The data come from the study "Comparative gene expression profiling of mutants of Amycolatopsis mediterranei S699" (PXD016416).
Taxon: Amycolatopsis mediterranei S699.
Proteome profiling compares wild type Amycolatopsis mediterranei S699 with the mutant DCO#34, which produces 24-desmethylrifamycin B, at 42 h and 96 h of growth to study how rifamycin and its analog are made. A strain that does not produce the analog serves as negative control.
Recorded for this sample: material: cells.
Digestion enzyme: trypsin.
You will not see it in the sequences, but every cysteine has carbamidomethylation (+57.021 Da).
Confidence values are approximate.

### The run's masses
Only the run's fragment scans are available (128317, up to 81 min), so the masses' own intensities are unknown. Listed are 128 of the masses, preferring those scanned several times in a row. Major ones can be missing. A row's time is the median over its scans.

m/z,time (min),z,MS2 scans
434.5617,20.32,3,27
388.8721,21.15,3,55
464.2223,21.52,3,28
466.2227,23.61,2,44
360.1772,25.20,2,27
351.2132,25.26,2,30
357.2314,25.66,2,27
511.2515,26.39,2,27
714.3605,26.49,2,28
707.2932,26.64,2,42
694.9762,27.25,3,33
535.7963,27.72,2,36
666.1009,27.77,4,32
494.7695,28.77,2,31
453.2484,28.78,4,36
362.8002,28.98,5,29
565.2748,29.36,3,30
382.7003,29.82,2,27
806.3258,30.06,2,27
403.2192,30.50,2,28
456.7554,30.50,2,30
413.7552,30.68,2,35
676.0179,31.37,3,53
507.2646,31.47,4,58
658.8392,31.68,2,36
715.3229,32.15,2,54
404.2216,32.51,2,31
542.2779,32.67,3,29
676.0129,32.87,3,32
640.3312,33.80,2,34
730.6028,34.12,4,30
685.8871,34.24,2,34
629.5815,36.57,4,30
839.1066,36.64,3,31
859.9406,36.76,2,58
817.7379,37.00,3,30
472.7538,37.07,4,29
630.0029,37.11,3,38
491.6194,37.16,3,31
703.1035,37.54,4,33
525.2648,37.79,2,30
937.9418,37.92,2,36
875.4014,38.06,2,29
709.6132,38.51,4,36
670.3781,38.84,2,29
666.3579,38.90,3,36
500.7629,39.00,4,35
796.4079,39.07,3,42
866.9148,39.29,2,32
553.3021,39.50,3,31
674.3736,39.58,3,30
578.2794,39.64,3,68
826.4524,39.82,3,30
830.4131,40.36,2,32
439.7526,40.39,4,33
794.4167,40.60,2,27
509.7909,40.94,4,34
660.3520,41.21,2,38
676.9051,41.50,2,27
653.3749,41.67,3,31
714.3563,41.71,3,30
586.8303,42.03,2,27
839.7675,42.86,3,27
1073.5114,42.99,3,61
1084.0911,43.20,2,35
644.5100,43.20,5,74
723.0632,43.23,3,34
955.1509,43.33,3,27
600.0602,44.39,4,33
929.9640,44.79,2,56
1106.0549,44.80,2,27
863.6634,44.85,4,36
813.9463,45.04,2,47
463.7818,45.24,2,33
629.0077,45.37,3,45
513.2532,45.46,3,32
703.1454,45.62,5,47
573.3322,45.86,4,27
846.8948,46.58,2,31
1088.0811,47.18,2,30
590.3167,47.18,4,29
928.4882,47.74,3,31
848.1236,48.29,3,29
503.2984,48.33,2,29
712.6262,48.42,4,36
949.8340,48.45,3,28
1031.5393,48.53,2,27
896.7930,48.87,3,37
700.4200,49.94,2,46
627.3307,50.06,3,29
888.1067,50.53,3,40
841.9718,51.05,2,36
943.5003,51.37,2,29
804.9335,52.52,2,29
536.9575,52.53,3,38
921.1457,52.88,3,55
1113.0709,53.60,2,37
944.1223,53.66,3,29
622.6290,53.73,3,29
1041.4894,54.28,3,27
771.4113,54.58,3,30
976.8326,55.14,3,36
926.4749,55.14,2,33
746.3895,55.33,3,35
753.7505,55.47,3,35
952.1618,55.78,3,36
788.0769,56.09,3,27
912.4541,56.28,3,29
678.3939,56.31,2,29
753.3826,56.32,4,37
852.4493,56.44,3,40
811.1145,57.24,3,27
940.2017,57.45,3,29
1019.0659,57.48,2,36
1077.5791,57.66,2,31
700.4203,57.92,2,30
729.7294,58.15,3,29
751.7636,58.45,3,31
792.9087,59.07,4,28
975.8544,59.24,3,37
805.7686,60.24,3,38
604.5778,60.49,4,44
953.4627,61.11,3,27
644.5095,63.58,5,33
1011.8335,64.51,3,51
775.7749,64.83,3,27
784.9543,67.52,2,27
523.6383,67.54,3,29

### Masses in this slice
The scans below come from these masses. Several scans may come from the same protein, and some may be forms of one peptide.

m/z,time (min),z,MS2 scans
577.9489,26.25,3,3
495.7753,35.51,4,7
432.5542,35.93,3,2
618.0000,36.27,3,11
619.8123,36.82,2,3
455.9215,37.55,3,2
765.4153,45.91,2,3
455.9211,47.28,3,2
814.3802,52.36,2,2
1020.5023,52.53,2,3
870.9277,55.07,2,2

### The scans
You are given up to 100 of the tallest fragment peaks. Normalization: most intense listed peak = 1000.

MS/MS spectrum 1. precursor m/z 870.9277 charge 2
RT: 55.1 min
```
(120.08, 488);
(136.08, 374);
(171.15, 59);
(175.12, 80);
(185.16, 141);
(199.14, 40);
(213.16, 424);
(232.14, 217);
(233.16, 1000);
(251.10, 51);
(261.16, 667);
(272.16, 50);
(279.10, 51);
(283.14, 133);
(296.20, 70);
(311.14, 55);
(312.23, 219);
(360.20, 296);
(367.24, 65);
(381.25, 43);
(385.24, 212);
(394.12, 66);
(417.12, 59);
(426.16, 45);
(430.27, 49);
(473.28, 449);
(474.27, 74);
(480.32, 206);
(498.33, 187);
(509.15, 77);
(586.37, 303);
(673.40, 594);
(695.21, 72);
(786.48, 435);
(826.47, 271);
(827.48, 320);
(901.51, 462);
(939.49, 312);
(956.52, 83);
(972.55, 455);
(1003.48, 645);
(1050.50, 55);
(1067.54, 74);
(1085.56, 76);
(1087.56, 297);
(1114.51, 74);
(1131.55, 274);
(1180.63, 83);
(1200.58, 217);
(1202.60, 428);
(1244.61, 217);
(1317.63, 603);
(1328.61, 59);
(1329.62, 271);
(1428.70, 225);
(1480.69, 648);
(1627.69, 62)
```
Possible identities: {"IFYDDDADLSIIQGR": "high"}
Peaks accounted for: 175.12 [y1 +R], 232.14 [y2 +G], 360.20 [y3 +Q], 473.28 [y4 +I], 586.37 [y5 +I], 673.40 [y6 +S], 786.48 [y7 +L], 901.51 [y8 +D], 972.55 [y9 +A], 1087.56 [y10 +D], 1202.60 [y11 +D], 1317.63 [y12 +D], 1480.69 [y13 +Y], 261.16 [b2 +IF], 233.16 [a2], 251.10 [internal YD-CO], 279.10 [internal YD], 283.14 [internal FY-CO], 311.14 [internal FY], 394.12 [internal YDD], 417.12 [internal DDDA], 509.15 [internal YDDD], 120.08 [immonium F], 136.08 [immonium Y]

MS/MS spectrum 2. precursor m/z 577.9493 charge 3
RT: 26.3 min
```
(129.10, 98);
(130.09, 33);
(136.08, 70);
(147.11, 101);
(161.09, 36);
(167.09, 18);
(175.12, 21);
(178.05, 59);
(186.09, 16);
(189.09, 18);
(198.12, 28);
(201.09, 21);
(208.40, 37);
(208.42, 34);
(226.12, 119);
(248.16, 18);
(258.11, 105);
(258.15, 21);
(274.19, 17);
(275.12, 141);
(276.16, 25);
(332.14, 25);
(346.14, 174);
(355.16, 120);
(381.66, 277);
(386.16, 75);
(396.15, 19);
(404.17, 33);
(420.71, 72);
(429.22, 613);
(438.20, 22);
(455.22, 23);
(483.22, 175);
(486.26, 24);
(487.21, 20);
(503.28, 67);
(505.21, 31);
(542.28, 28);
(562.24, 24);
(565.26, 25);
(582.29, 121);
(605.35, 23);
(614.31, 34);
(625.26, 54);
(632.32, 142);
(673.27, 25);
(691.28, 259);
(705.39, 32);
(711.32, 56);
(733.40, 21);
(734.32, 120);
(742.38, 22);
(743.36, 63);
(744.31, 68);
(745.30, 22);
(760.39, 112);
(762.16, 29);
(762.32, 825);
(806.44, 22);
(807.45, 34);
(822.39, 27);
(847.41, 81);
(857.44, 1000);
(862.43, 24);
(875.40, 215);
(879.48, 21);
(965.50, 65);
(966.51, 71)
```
Possible identities: {"HHETGEALPQEQVEK": "high"}
Peaks accounted for: 147.11 [y1 +K], 276.16 [y2 +E], 503.28 [y4 +QV], 632.32 [y5 +E], 760.39 [y6 +Q], 857.44 [y7 +P], 429.22 [y7++], 614.31 [y11++], 275.12 [b2 +HH], 404.17 [b3 +E], 505.21 [b4 +T], 562.24 [b5 +G], 691.28 [b6 +E], 346.14 [b6++], 762.32 [b7 +A], 381.66 [b7++], 875.40 [b8 +L], 438.20 [b8++], 129.10 [y1-H2O], 130.09 [y1-NH3], 258.15 [y2-H2O], 486.26 [y4-NH3], 743.36 [y6-NH3], 420.71 [y7-NH3++], 386.16 [b3-H2O], 487.21 [b4-H2O], 673.27 [b6-H2O], 744.31 [b7-H2O], 734.32 [a7], 847.41 [a8], 198.12 [internal PQ-CO], 201.09 [internal EA], 226.12 [internal PQ], 355.16 [internal PQE], 483.22 [internal PQEQ], 582.29 [internal PQEQV]

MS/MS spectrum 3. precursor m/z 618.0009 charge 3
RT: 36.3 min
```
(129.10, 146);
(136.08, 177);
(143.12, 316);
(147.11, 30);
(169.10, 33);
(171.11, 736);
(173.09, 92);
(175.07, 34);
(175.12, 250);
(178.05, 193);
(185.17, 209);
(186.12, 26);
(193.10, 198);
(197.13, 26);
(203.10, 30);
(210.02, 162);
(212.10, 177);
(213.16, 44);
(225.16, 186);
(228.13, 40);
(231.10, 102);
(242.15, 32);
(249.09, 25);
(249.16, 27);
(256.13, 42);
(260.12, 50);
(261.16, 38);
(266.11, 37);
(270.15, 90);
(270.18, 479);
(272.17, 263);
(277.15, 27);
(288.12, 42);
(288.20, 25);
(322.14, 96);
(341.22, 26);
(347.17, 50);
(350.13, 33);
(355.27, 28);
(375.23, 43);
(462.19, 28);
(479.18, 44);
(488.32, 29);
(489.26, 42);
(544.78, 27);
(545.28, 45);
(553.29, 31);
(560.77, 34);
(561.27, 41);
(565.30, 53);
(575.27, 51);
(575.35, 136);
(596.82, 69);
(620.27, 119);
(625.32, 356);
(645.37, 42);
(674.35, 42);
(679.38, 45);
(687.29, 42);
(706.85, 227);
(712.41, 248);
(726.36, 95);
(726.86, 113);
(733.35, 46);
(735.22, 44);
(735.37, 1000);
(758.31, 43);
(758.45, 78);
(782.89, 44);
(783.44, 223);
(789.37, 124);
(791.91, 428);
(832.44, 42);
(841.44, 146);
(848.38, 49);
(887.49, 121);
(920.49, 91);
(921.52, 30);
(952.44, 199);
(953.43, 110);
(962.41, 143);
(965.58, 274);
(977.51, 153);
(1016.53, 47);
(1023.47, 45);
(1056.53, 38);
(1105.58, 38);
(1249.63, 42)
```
Possible identities: {"VAVIGYGSQGHAHSLSLR": "high"}
Peaks accounted for: 175.12 [y1 +R], 288.20 [y2 +L], 375.23 [y3 +S], 488.32 [y4 +L], 575.35 [y5 +S], 712.41 [y6 +H], 783.44 [y7 +A], 920.49 [y8 +H], 977.51 [y9 +G], 489.26 [y9++], 1105.58 [y10 +Q], 553.29 [y10++], 596.82 [y11++ +S], 1249.63 [y12 +G], 625.32 [y12++], 706.85 [y13++ +Y], 735.37 [y14++ +G], 791.91 [y15++ +I], 841.44 [y16++ +V], 171.11 [b2 +VA], 270.18 [b3 +V], 782.89 [b16++], 544.78 [y10-NH3++], 726.36 [y14-H2O++], 726.86 [y14-NH3++], 832.44 [y16-H2O++], 143.12 [a2], 185.17 [internal VI-CO], 213.16 [internal VI], 341.22 [internal AVIG], 136.08 [immonium Y]

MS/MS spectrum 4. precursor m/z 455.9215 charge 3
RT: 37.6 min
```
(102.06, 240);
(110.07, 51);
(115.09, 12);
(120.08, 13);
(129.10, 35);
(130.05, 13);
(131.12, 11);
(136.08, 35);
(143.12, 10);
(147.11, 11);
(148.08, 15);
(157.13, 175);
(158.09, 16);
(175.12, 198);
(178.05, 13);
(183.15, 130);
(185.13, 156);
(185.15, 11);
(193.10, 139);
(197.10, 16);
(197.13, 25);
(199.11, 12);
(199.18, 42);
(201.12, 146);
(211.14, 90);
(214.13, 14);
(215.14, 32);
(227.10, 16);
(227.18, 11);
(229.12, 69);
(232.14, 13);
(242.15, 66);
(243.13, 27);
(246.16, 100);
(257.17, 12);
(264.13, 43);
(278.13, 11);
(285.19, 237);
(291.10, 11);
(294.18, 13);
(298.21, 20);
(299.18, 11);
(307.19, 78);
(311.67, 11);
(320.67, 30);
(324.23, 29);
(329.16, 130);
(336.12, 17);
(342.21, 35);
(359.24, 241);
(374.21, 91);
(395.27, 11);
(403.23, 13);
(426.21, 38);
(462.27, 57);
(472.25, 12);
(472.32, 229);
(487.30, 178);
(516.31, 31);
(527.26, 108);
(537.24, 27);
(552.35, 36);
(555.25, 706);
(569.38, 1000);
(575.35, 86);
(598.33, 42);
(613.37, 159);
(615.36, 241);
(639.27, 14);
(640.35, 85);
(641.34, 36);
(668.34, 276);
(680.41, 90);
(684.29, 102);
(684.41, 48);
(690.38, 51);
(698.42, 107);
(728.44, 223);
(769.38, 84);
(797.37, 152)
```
Possible identities: {"GRDPEIEPLLAR": "high"}
Peaks accounted for: 175.12 [y1 +R], 246.16 [y2 +A], 359.24 [y3 +L], 472.32 [y4 +L], 569.38 [y5 +P], 285.19 [y5++], 698.42 [y6 +E], 214.13 [b2 +GR], 329.16 [b3 +D], 426.21 [b4 +P], 555.25 [b5 +E], 278.13 [b5++], 668.34 [b6 +I], 797.37 [b7 +E], 158.09 [y1-NH3], 342.21 [y3-NH3], 552.35 [y5-NH3], 680.41 [y6-H2O], 462.27 [y8-NH3++], 197.10 [b2-NH3], 537.24 [b5-H2O], 527.26 [a5], 769.38 [a7], 183.15 [internal PL-CO], 199.11 [internal PE-CO], 199.18 [internal LL-CO], 211.14 [internal PL], 215.14 [internal EI-CO], 227.10 [internal PE], 227.18 [internal LL], 243.13 [internal EI], 324.23 [internal PLL], 395.27 [internal PLLA], 102.06 [immonium E]
Further peaks fit a co-eluting peptide: ALLQLAQR, charge 2, m/z 456.78; its peaks: 185.13 [b2], 298.21 [b3], 374.21 [y3], 487.30 [y4], 615.36 [y5], 728.44 [y6]

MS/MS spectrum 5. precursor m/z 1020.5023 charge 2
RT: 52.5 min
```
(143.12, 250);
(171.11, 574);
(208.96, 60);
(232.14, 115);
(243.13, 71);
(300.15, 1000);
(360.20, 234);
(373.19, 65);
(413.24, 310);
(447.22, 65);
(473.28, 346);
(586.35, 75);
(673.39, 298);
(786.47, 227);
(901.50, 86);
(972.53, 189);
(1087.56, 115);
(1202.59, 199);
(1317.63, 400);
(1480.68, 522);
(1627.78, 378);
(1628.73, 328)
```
Compared with scan 1, the neutral mass is about 299.15 Da heavier. The peaks in common include that scan's y6, y7, y8, y9, y10, y11, y12 and y13.
Possible identities: {"AVEIFYDDDADLSIIQGR": "high"}
Peaks accounted for: 232.14 [y2 +GR], 360.20 [y3 +Q], 473.28 [y4 +I], 586.35 [y5 +I], 673.39 [y6 +S], 786.47 [y7 +L], 901.50 [y8 +D], 972.53 [y9 +A], 1087.56 [y10 +D], 1202.59 [y11 +D], 1317.63 [y12 +D], 1480.68 [y13 +Y], 1627.78 [y14 +F], 171.11 [b2 +AV], 300.15 [b3 +E], 413.24 [b4 +I], 143.12 [a2], 243.13 [internal EI]

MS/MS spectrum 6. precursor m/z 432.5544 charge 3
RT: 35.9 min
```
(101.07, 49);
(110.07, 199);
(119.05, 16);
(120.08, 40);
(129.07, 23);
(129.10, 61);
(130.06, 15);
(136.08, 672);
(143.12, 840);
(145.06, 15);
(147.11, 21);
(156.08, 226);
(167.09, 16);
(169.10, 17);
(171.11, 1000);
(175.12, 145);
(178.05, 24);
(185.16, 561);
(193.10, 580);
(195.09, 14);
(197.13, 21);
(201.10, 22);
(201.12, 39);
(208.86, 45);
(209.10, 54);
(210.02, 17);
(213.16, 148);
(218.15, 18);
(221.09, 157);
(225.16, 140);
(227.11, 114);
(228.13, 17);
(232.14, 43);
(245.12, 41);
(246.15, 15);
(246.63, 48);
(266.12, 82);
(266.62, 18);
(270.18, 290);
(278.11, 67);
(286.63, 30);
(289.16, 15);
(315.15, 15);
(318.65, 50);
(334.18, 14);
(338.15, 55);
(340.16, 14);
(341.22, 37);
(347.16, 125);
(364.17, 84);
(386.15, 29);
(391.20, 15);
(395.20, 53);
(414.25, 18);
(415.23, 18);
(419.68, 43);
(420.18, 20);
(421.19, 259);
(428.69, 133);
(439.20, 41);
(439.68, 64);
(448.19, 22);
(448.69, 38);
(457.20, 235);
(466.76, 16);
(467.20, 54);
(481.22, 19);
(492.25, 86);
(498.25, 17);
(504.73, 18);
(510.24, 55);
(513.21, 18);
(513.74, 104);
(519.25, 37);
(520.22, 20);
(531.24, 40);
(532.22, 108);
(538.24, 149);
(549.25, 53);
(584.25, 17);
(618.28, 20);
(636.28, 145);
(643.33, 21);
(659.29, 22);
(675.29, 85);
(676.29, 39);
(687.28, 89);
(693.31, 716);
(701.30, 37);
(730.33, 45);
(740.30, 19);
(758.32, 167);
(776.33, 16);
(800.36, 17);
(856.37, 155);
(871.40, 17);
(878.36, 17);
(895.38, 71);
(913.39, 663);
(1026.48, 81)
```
Against scan 3, this peptide measures about 556.34 Da lighter. Shared peaks include that scan's b2 and b3. Moved by the same mass, divided by the ion's charge: scan 3's y6 to 156.08 (y1 here), y10 to 549.25 (y5 here), y11++ to 318.65 (y6++ here), y12 to 693.31 (y7 here), y12++ to 347.16 (y7++ here).
Possible identities: {"VAVIGYGSQGHAH": "high"}
Peaks accounted for: 156.08 [y1 +H], 227.11 [y2 +A], 364.17 [y3 +H], 421.19 [y4 +G], 549.25 [y5 +Q], 636.28 [y6 +S], 318.65 [y6++], 693.31 [y7 +G], 347.16 [y7++], 856.37 [y8 +Y], 428.69 [y8++], 913.39 [y9 +G], 457.20 [y9++], 1026.48 [y10 +I], 513.74 [y10++], 171.11 [b2 +VA], 270.18 [b3 +V], 209.10 [y2-H2O], 532.22 [y5-NH3], 266.62 [y5-NH3++], 618.28 [y6-H2O], 675.29 [y7-H2O], 338.15 [y7-H2O++], 419.68 [y8-H2O++], 420.18 [y8-NH3++], 895.38 [y9-H2O], 448.19 [y9-H2O++], 504.73 [y10-H2O++], 143.12 [a2], 145.06 [internal GS], 167.09 [internal GH-CO], 185.16 [internal VI-CO], 193.10 [internal GY-CO], 195.09 [internal GH], 213.16 [internal VI], 221.09 [internal GY], 266.12 [internal GHA], 278.11 [internal GYG], 334.18 [internal IGY], 341.22 [internal AVIG], 391.20 [internal IGYG], 101.07 [immonium Q], 110.07 [immonium H], 136.08 [immonium Y]

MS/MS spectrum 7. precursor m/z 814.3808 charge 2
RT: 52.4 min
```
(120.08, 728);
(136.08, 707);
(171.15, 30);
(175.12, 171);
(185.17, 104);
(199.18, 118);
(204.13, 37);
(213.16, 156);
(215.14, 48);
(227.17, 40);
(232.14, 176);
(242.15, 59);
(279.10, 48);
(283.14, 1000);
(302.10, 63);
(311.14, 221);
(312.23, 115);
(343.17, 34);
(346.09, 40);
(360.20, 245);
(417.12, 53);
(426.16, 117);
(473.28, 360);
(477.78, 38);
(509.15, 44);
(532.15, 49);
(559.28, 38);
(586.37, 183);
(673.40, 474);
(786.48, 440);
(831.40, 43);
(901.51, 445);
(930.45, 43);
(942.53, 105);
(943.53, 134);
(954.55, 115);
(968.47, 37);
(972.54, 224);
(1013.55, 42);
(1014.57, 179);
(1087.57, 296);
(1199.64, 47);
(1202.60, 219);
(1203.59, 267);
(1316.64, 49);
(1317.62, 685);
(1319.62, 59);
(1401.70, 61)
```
Compared with scan 1, this peptide measures about 113.09 Da lighter. Recurring here: scan 1's y5, y6, y7, y8, y9, y10, y11 and y12.
Possible identities: {"FYDDDADLSIIQGR": "high"}
Peaks accounted for: 175.12 [y1 +R], 232.14 [y2 +G], 360.20 [y3 +Q], 473.28 [y4 +I], 586.37 [y5 +I], 673.40 [y6 +S], 786.48 [y7 +L], 901.51 [y8 +D], 972.54 [y9 +A], 1087.57 [y10 +D], 1202.60 [y11 +D], 1317.62 [y12 +D], 311.14 [b2 +FY], 426.16 [b3 +D], 343.17 [y3-NH3], 283.14 [a2], 199.18 [internal II-CO], 227.17 [internal II], 242.15 [internal IQ], 279.10 [internal YD], 302.10 [internal DDA], 346.09 [internal DDD], 417.12 [internal DDDA], 509.15 [internal YDDD], 120.08 [immonium F], 136.08 [immonium Y]

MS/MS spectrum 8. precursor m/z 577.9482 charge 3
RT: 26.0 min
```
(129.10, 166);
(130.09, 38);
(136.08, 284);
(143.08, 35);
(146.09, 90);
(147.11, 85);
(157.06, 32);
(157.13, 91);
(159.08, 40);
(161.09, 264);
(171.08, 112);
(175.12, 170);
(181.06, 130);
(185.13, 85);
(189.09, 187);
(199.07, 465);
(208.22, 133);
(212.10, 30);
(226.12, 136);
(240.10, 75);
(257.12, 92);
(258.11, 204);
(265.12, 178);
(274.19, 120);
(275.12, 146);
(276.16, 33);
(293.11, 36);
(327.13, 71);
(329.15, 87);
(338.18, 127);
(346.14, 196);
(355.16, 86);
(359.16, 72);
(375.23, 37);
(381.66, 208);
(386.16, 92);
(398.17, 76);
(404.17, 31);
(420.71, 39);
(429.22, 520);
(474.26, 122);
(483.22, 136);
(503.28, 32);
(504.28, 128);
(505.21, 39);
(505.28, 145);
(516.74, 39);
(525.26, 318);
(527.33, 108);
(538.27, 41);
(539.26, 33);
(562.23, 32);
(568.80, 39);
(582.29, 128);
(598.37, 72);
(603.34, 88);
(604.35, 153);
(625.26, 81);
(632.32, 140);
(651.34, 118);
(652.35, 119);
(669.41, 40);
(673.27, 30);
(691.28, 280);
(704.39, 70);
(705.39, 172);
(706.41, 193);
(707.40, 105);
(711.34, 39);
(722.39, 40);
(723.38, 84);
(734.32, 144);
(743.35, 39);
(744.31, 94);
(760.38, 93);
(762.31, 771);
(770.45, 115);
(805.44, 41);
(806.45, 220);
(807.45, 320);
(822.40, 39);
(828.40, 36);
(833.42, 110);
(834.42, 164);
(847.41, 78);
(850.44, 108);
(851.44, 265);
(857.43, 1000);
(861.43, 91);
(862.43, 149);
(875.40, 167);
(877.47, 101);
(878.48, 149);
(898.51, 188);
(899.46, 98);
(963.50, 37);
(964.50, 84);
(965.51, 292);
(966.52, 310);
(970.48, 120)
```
The same precursor as scan 2 and at about the same time. Recurring here: that scan's b8, y1, y2, y4, y5, y6, y7 and y7++.
Possible identities: {"HHETGEALPQEQVEK": "high"}
Peaks accounted for: 147.11 [y1 +K], 276.16 [y2 +E], 375.23 [y3 +V], 503.28 [y4 +Q], 632.32 [y5 +E], 760.38 [y6 +Q], 857.43 [y7 +P], 429.22 [y7++], 275.12 [b2 +HH], 404.17 [b3 +E], 562.23 [b5 +TG], 691.28 [b6 +E], 346.14 [b6++], 762.31 [b7 +A], 381.66 [b7++], 875.40 [b8 +L], 129.10 [y1-H2O], 130.09 [y1-NH3], 743.35 [y6-NH3], 420.71 [y7-NH3++], 386.16 [b3-H2O], 673.27 [b6-H2O], 744.31 [b7-H2O], 734.32 [a7], 847.41 [a8], 240.10 [internal GEA-H2O], 258.11 [internal GEA], 355.16 [internal PQE], 359.16 [internal TGEA], 483.22 [internal PQEQ], 582.29 [internal PQEQV]

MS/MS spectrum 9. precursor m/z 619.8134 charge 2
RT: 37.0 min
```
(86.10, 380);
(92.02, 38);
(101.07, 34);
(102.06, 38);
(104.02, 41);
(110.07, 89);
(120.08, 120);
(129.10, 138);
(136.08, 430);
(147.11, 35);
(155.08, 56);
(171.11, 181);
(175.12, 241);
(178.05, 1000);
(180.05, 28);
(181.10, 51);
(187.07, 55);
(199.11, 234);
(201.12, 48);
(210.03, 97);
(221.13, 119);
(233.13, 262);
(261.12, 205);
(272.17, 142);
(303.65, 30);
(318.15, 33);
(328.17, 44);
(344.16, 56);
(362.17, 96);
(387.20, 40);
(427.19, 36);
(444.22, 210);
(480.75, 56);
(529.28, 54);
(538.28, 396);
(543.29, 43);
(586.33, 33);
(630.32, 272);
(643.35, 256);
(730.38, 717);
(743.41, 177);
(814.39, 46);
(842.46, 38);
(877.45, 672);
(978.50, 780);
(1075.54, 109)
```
Possible identities: {"YPTFSGTNVPR": "high"}
Peaks accounted for: 175.12 [y1 +R], 272.17 [y2 +P], 586.33 [y5 +TNV], 643.35 [y6 +G], 730.38 [y7 +S], 877.45 [y8 +F], 978.50 [y9 +T], 1075.54 [y10 +P], 538.28 [y10++], 261.12 [b2 +YP], 362.17 [b3 +T], 480.75 [y9-H2O++], 529.28 [y10-H2O++], 344.16 [b3-H2O], 233.13 [a2], 171.11 [internal PT-CO], 181.10 [internal PT-H2O], 199.11 [internal PT], 120.08 [immonium F], 136.08 [immonium Y]
Further peaks fit a co-eluting peptide: IKEAGEGEVTVISVGPDR, charge 3, m/z 619.33; its peaks: 387.20 [y3], 444.22 [y4], 543.29 [y5], 630.32 [y6], 743.41 [y7], 814.39 [b8]

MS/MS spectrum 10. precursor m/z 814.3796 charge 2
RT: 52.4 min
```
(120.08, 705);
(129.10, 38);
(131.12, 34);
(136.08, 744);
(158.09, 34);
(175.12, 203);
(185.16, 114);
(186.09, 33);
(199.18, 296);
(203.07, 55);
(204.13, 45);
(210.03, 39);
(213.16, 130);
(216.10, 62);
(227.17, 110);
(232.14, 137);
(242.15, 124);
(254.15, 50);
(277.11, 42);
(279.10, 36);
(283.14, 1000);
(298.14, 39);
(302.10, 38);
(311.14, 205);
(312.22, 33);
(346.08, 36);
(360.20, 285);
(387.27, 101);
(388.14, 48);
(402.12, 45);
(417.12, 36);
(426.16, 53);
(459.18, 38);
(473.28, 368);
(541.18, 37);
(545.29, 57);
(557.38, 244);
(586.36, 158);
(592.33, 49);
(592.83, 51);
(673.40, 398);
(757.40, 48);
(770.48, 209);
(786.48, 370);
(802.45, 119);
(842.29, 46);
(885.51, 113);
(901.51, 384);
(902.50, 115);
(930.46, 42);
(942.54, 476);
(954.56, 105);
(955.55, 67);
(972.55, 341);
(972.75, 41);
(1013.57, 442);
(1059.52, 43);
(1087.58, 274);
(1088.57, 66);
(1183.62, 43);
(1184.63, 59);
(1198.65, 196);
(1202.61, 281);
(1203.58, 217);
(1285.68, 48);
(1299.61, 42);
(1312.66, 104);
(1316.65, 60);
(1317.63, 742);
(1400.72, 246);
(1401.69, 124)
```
Same precursor as scan 7 and at about the same time. The peaks in common include scan 7's y5, y6, y7, y8, y9, y10, y11 and y12.
Possible identities: {"FYDDDADLSIIQGR": "fairly high"}
Peaks accounted for: 175.12 [y1 +R], 232.14 [y2 +G], 360.20 [y3 +Q], 473.28 [y4 +I], 586.36 [y5 +I], 673.40 [y6 +S], 786.48 [y7 +L], 901.51 [y8 +D], 972.55 [y9 +A], 1087.58 [y10 +D], 1202.61 [y11 +D], 1317.63 [y12 +D], 311.14 [b2 +FY], 426.16 [b3 +D], 541.18 [b4 +D], 842.29 [b7 +DAD], 158.09 [y1-NH3], 1299.61 [y12-H2O], 283.14 [a2], 186.09 [internal QG], 199.18 [internal II-CO], 227.17 [internal II], 242.15 [internal IQ], 279.10 [internal YD], 302.10 [internal DDA], 346.08 [internal DDD], 417.12 [internal DDDA], 120.08 [immonium F], 136.08 [immonium Y]

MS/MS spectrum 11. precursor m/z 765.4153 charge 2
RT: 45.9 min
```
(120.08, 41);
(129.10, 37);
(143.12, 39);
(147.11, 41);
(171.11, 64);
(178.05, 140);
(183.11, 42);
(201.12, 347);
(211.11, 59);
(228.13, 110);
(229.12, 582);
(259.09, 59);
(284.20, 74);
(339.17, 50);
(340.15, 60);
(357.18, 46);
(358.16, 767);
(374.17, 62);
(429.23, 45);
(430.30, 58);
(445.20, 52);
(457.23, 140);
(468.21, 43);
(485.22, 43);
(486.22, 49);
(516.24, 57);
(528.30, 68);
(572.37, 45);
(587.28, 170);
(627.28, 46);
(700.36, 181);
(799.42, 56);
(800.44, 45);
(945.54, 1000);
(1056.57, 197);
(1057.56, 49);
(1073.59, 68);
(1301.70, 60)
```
Possible identities: {"VEEVQPFEAAALVK": "high"}
Peaks accounted for: 147.11 [y1 +K], 430.30 [y4 +ALV], 572.37 [y6 +AA], 945.54 [y9 +PFE], 1073.59 [y10 +Q], 1301.70 [y12 +EV], 229.12 [b2 +VE], 358.16 [b3 +E], 457.23 [b4 +V], 129.10 [y1-H2O], 1056.57 [y10-NH3], 528.30 [y10-H2O++], 211.11 [b2-H2O], 340.15 [b3-H2O], 201.12 [a2], 429.23 [a4], 228.13 [internal VQ], 259.09 [internal EE], 284.20 [internal ALV], 339.17 [internal EVQ-H2O], 357.18 [internal EVQ], 374.17 [internal PFE], 445.20 [internal PFEA], 486.22 [internal EEVQ], 516.24 [internal PFEAA], 587.28 [internal PFEAAA], 120.08 [immonium F]

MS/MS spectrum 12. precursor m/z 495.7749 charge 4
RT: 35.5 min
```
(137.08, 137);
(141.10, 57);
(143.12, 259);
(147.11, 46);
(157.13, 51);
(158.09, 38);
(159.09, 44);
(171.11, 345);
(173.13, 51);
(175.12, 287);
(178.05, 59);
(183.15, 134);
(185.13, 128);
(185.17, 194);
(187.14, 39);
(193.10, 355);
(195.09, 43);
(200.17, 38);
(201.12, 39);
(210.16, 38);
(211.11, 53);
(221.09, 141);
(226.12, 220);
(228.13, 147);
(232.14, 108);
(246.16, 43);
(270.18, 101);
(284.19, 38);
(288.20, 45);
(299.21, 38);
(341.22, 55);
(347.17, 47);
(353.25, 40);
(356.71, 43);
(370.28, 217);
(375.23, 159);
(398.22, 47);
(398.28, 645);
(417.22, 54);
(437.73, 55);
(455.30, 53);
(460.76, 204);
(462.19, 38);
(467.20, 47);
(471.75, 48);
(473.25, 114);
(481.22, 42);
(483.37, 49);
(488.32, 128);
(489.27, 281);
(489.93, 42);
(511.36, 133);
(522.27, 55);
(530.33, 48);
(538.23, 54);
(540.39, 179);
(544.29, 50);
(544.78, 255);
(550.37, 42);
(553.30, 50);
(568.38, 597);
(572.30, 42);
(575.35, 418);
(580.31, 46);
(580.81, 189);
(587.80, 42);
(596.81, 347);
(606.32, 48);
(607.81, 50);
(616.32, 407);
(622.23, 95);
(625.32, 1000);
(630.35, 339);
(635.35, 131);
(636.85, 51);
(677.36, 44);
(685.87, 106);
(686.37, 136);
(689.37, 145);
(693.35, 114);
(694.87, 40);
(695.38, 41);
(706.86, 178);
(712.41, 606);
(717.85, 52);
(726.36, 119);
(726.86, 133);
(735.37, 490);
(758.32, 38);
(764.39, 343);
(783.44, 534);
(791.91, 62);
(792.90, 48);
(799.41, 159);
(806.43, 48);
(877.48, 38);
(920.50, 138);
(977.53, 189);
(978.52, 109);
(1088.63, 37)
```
Against scan 3, this peptide measures about 128.09 Da heavier. The peaks in common include scan 3's y9, y9++, y10++, y11++, y12++, y13++, y14++ and y15++. Moved by the same mass: that scan's b2 to 299.21 (b3 here), b3 to 398.28 (b4 here).
Possible identities: {"KVAVIGYGSQGHAHSLSLR": "high"}
Peaks accounted for: 175.12 [y1 +R], 288.20 [y2 +L], 375.23 [y3 +S], 488.32 [y4 +L], 575.35 [y5 +S], 712.41 [y6 +H], 356.71 [y6++], 783.44 [y7 +A], 920.50 [y8 +H], 460.76 [y8++], 977.53 [y9 +G], 489.27 [y9++], 553.30 [y10++ +Q], 596.81 [y11++ +S], 625.32 [y12++ +G], 417.22 [y12+++], 706.86 [y13++ +Y], 735.37 [y14++ +G], 791.91 [y15++ +I], 299.21 [b3 +KVA], 398.28 [b4 +V], 511.36 [b5 +I], 568.38 [b6 +G], 158.09 [y1-NH3], 695.38 [y6-NH3], 544.29 [y10-H2O++], 544.78 [y10-NH3++], 587.80 [y11-H2O++], 616.32 [y12-H2O++], 726.36 [y14-H2O++], 726.86 [y14-NH3++], 210.16 [b2-H2O], 141.10 [b3-H2O++], 550.37 [b6-H2O], 200.17 [a2], 370.28 [a4], 483.37 [a5], 540.39 [a6], 143.12 [internal VA-CO], 171.11 [internal VA], 173.13 [internal SL-CO], 193.10 [internal GY-CO], 195.09 [internal GH], 201.12 [internal SL], 221.09 [internal GY], 270.18 [internal VAV], 284.19 [internal AVI], 341.22 [internal AVIG]

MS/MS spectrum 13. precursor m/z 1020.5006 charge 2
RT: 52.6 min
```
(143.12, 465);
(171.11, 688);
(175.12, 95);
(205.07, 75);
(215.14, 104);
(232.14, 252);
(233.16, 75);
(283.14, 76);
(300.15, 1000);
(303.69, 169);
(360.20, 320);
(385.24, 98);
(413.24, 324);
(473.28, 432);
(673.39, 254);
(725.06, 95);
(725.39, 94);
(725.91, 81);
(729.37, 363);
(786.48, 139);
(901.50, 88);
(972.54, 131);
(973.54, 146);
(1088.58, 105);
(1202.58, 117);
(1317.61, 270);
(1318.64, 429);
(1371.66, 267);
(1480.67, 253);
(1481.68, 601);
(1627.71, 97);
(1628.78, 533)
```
Same precursor as scan 5 and at about the same time. Shared peaks include scan 5's y4, y6, y7, y8, y9, y11, y12 and y13.
Possible identities: {"AVEIFYDDDADLSIIQGR": "high"}
Peaks accounted for: 175.12 [y1 +R], 232.14 [y2 +G], 360.20 [y3 +Q], 473.28 [y4 +I], 673.39 [y6 +SI], 786.48 [y7 +L], 901.50 [y8 +D], 972.54 [y9 +A], 1202.58 [y11 +DD], 1317.61 [y12 +D], 1480.67 [y13 +Y], 171.11 [b2 +AV], 300.15 [b3 +E], 413.24 [b4 +I], 143.12 [a2], 385.24 [a4], 973.54 [y9 isotope]

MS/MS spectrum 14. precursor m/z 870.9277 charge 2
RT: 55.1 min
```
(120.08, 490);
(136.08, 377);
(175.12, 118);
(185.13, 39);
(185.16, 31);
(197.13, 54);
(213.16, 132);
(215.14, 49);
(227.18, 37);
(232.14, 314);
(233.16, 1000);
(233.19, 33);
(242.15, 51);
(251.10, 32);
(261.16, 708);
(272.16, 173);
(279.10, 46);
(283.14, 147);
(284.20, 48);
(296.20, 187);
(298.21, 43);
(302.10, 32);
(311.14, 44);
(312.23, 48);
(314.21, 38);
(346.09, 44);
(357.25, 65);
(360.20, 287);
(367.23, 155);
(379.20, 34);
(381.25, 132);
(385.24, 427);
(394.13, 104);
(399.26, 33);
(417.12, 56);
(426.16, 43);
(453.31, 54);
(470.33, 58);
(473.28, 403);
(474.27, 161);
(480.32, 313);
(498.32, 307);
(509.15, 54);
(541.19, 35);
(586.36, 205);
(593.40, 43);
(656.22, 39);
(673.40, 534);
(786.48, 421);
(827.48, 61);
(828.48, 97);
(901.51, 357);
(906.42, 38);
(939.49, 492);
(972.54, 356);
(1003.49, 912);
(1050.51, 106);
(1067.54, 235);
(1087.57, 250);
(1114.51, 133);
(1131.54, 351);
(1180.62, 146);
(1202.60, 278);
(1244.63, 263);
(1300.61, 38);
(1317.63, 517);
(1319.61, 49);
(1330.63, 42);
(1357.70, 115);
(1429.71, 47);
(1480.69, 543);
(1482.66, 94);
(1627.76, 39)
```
The same precursor as scan 1 and at about the same time. Shared peaks include scan 1's y6, y7, y8, y9, y10, y11, y12 and y13.
Possible identities: {"IFYDDDADLSIIQGR": "high"}
Peaks accounted for: 175.12 [y1 +R], 232.14 [y2 +G], 360.20 [y3 +Q], 473.28 [y4 +I], 586.36 [y5 +I], 673.40 [y6 +S], 786.48 [y7 +L], 901.51 [y8 +D], 972.54 [y9 +A], 1087.57 [y10 +D], 1202.60 [y11 +D], 1317.63 [y12 +D], 1480.69 [y13 +Y], 1627.76 [y14 +F], 261.16 [b2 +IF], 1300.61 [y12-NH3], 233.16 [a2], 227.18 [internal II], 242.15 [internal IQ], 251.10 [internal YD-CO], 279.10 [internal YD], 283.14 [internal FY-CO], 302.10 [internal DDA], 311.14 [internal FY], 394.13 [internal YDD], 417.12 [internal DDDA], 426.16 [internal FYD], 509.15 [internal YDDD], 120.08 [immonium F], 136.08 [immonium Y]

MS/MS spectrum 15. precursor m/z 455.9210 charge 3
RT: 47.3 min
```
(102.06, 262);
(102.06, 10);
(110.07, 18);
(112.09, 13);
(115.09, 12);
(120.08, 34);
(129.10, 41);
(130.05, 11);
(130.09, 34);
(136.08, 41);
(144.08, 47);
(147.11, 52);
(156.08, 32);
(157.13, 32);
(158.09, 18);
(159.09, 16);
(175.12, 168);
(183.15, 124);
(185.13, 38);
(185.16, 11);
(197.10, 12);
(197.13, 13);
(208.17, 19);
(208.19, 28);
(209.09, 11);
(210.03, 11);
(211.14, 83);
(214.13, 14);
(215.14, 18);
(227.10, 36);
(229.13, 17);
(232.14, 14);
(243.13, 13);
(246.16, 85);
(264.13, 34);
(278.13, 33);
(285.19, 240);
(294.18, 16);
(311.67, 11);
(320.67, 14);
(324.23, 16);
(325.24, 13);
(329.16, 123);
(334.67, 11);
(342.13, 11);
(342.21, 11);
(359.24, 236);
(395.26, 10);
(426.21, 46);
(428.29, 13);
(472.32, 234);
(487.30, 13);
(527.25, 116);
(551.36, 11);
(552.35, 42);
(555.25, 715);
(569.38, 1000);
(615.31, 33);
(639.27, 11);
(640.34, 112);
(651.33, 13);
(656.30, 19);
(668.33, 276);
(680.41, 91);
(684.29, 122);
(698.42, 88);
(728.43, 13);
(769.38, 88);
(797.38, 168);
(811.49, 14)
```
Same precursor as scan 4, but 10 min later. Shared peaks include that scan's b7, y1, y2, y3, y4, y5, y5++ and y6.
Possible identities: {"GRDPEIEPLLAR": "high"}
Peaks accounted for: 175.12 [y1 +R], 246.16 [y2 +A], 359.24 [y3 +L], 472.32 [y4 +L], 569.38 [y5 +P], 285.19 [y5++], 698.42 [y6 +E], 811.49 [y7 +I], 214.13 [b2 +GR], 329.16 [b3 +D], 426.21 [b4 +P], 555.25 [b5 +E], 278.13 [b5++], 668.33 [b6 +I], 334.67 [b6++], 797.38 [b7 +E], 158.09 [y1-NH3], 229.13 [y2-NH3], 342.21 [y3-NH3], 552.35 [y5-NH3], 680.41 [y6-H2O], 197.10 [b2-NH3], 527.25 [a5], 640.34 [a6], 769.38 [a7], 157.13 [internal LA-CO], 183.15 [internal PL-CO], 185.13 [internal LA], 209.09 [internal PE-H2O], 211.14 [internal PL], 215.14 [internal EI-CO], 227.10 [internal PE], 243.13 [internal EI], 324.23 [internal PLL], 342.13 [internal DPE], 395.26 [internal PLLA], 102.06 [immonium E], 112.09 [immonium R-NH3]

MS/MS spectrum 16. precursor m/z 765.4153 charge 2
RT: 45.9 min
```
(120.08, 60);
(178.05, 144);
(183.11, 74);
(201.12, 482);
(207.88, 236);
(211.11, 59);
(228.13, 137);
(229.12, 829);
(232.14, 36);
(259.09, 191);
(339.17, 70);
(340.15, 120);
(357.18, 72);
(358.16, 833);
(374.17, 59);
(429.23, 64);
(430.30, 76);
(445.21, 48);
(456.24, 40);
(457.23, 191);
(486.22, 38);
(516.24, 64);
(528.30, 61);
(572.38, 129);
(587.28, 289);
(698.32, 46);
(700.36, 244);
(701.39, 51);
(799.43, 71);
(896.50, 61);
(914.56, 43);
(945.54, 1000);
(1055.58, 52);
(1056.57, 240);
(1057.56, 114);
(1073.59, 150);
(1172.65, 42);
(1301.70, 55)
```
The same precursor as scan 11 and at about the same time. The peaks in common include that scan's b2, b3, b4, y4, y6, y9, y10 and y12.
Possible identities: {"VEEVQPFEAAALVK": "fairly high"}
Peaks accounted for: 430.30 [y4], 572.38 [y6 +AA], 945.54 [y9 +PFE], 1073.59 [y10 +Q], 1172.65 [y11 +V], 1301.70 [y12 +E], 229.12 [b2 +VE], 358.16 [b3 +E], 457.23 [b4 +V], 1055.58 [y10-H2O], 1056.57 [y10-NH3], 528.30 [y10-H2O++], 211.11 [b2-H2O], 340.15 [b3-H2O], 201.12 [a2], 429.23 [a4], 228.13 [internal VQ], 259.09 [internal EE], 339.17 [internal EVQ-H2O], 357.18 [internal EVQ], 374.17 [internal PFE], 445.21 [internal PFEA], 486.22 [internal EEVQ], 516.24 [internal PFEAA], 587.28 [internal PFEAAA], 120.08 [immonium F]

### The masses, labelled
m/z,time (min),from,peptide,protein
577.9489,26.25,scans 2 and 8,HHETGEALPQEQVEK,Peptidyl-dipeptidase Dcp (A0A9R0NYY4)
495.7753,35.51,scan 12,KVAVIGYGSQGHAHSLSLR,ilvC
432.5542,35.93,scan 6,VAVIGYGSQGHAH,ilvC
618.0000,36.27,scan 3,VAVIGYGSQGHAHSLSLR,ilvC
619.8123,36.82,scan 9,YPTFSGTNVPR,Peptidyl-dipeptidase Dcp (A0A9R0NYY4)
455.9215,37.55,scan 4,GRDPEIEPLLAR,Peptidyl-dipeptidase Dcp (A0A9R0NYY4)
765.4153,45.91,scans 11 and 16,VEEVQPFEAAALVK,Peptidyl-dipeptidase Dcp (A0A9R0NYY4)
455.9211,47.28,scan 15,GRDPEIEPLLAR,Peptidyl-dipeptidase Dcp (A0A9R0NYY4)
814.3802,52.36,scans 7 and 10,FYDDDADLSIIQGR,ilvC
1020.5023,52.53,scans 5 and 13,AVEIFYDDDADLSIIQGR,ilvC
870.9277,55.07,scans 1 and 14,IFYDDDADLSIIQGR,ilvC

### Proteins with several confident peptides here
- Scans 1, 3, 5, 6, 7, 10, 12, 13 and 14: 6 peptides of Ketol-acid reductoisomerase (NADP(+)) (ilvC, A0A9R0NT84). These scans cover residues 2-38 of its 337 residues.
- Scans 2, 4, 8, 9, 11, 15 and 16: 4 peptides of Peptidyl-dipeptidase Dcp (RAM_23615, A0A9R0NYY4). These scans cover residues 487-497, 523-537, 572-585 and 667-678 of its 684 residues.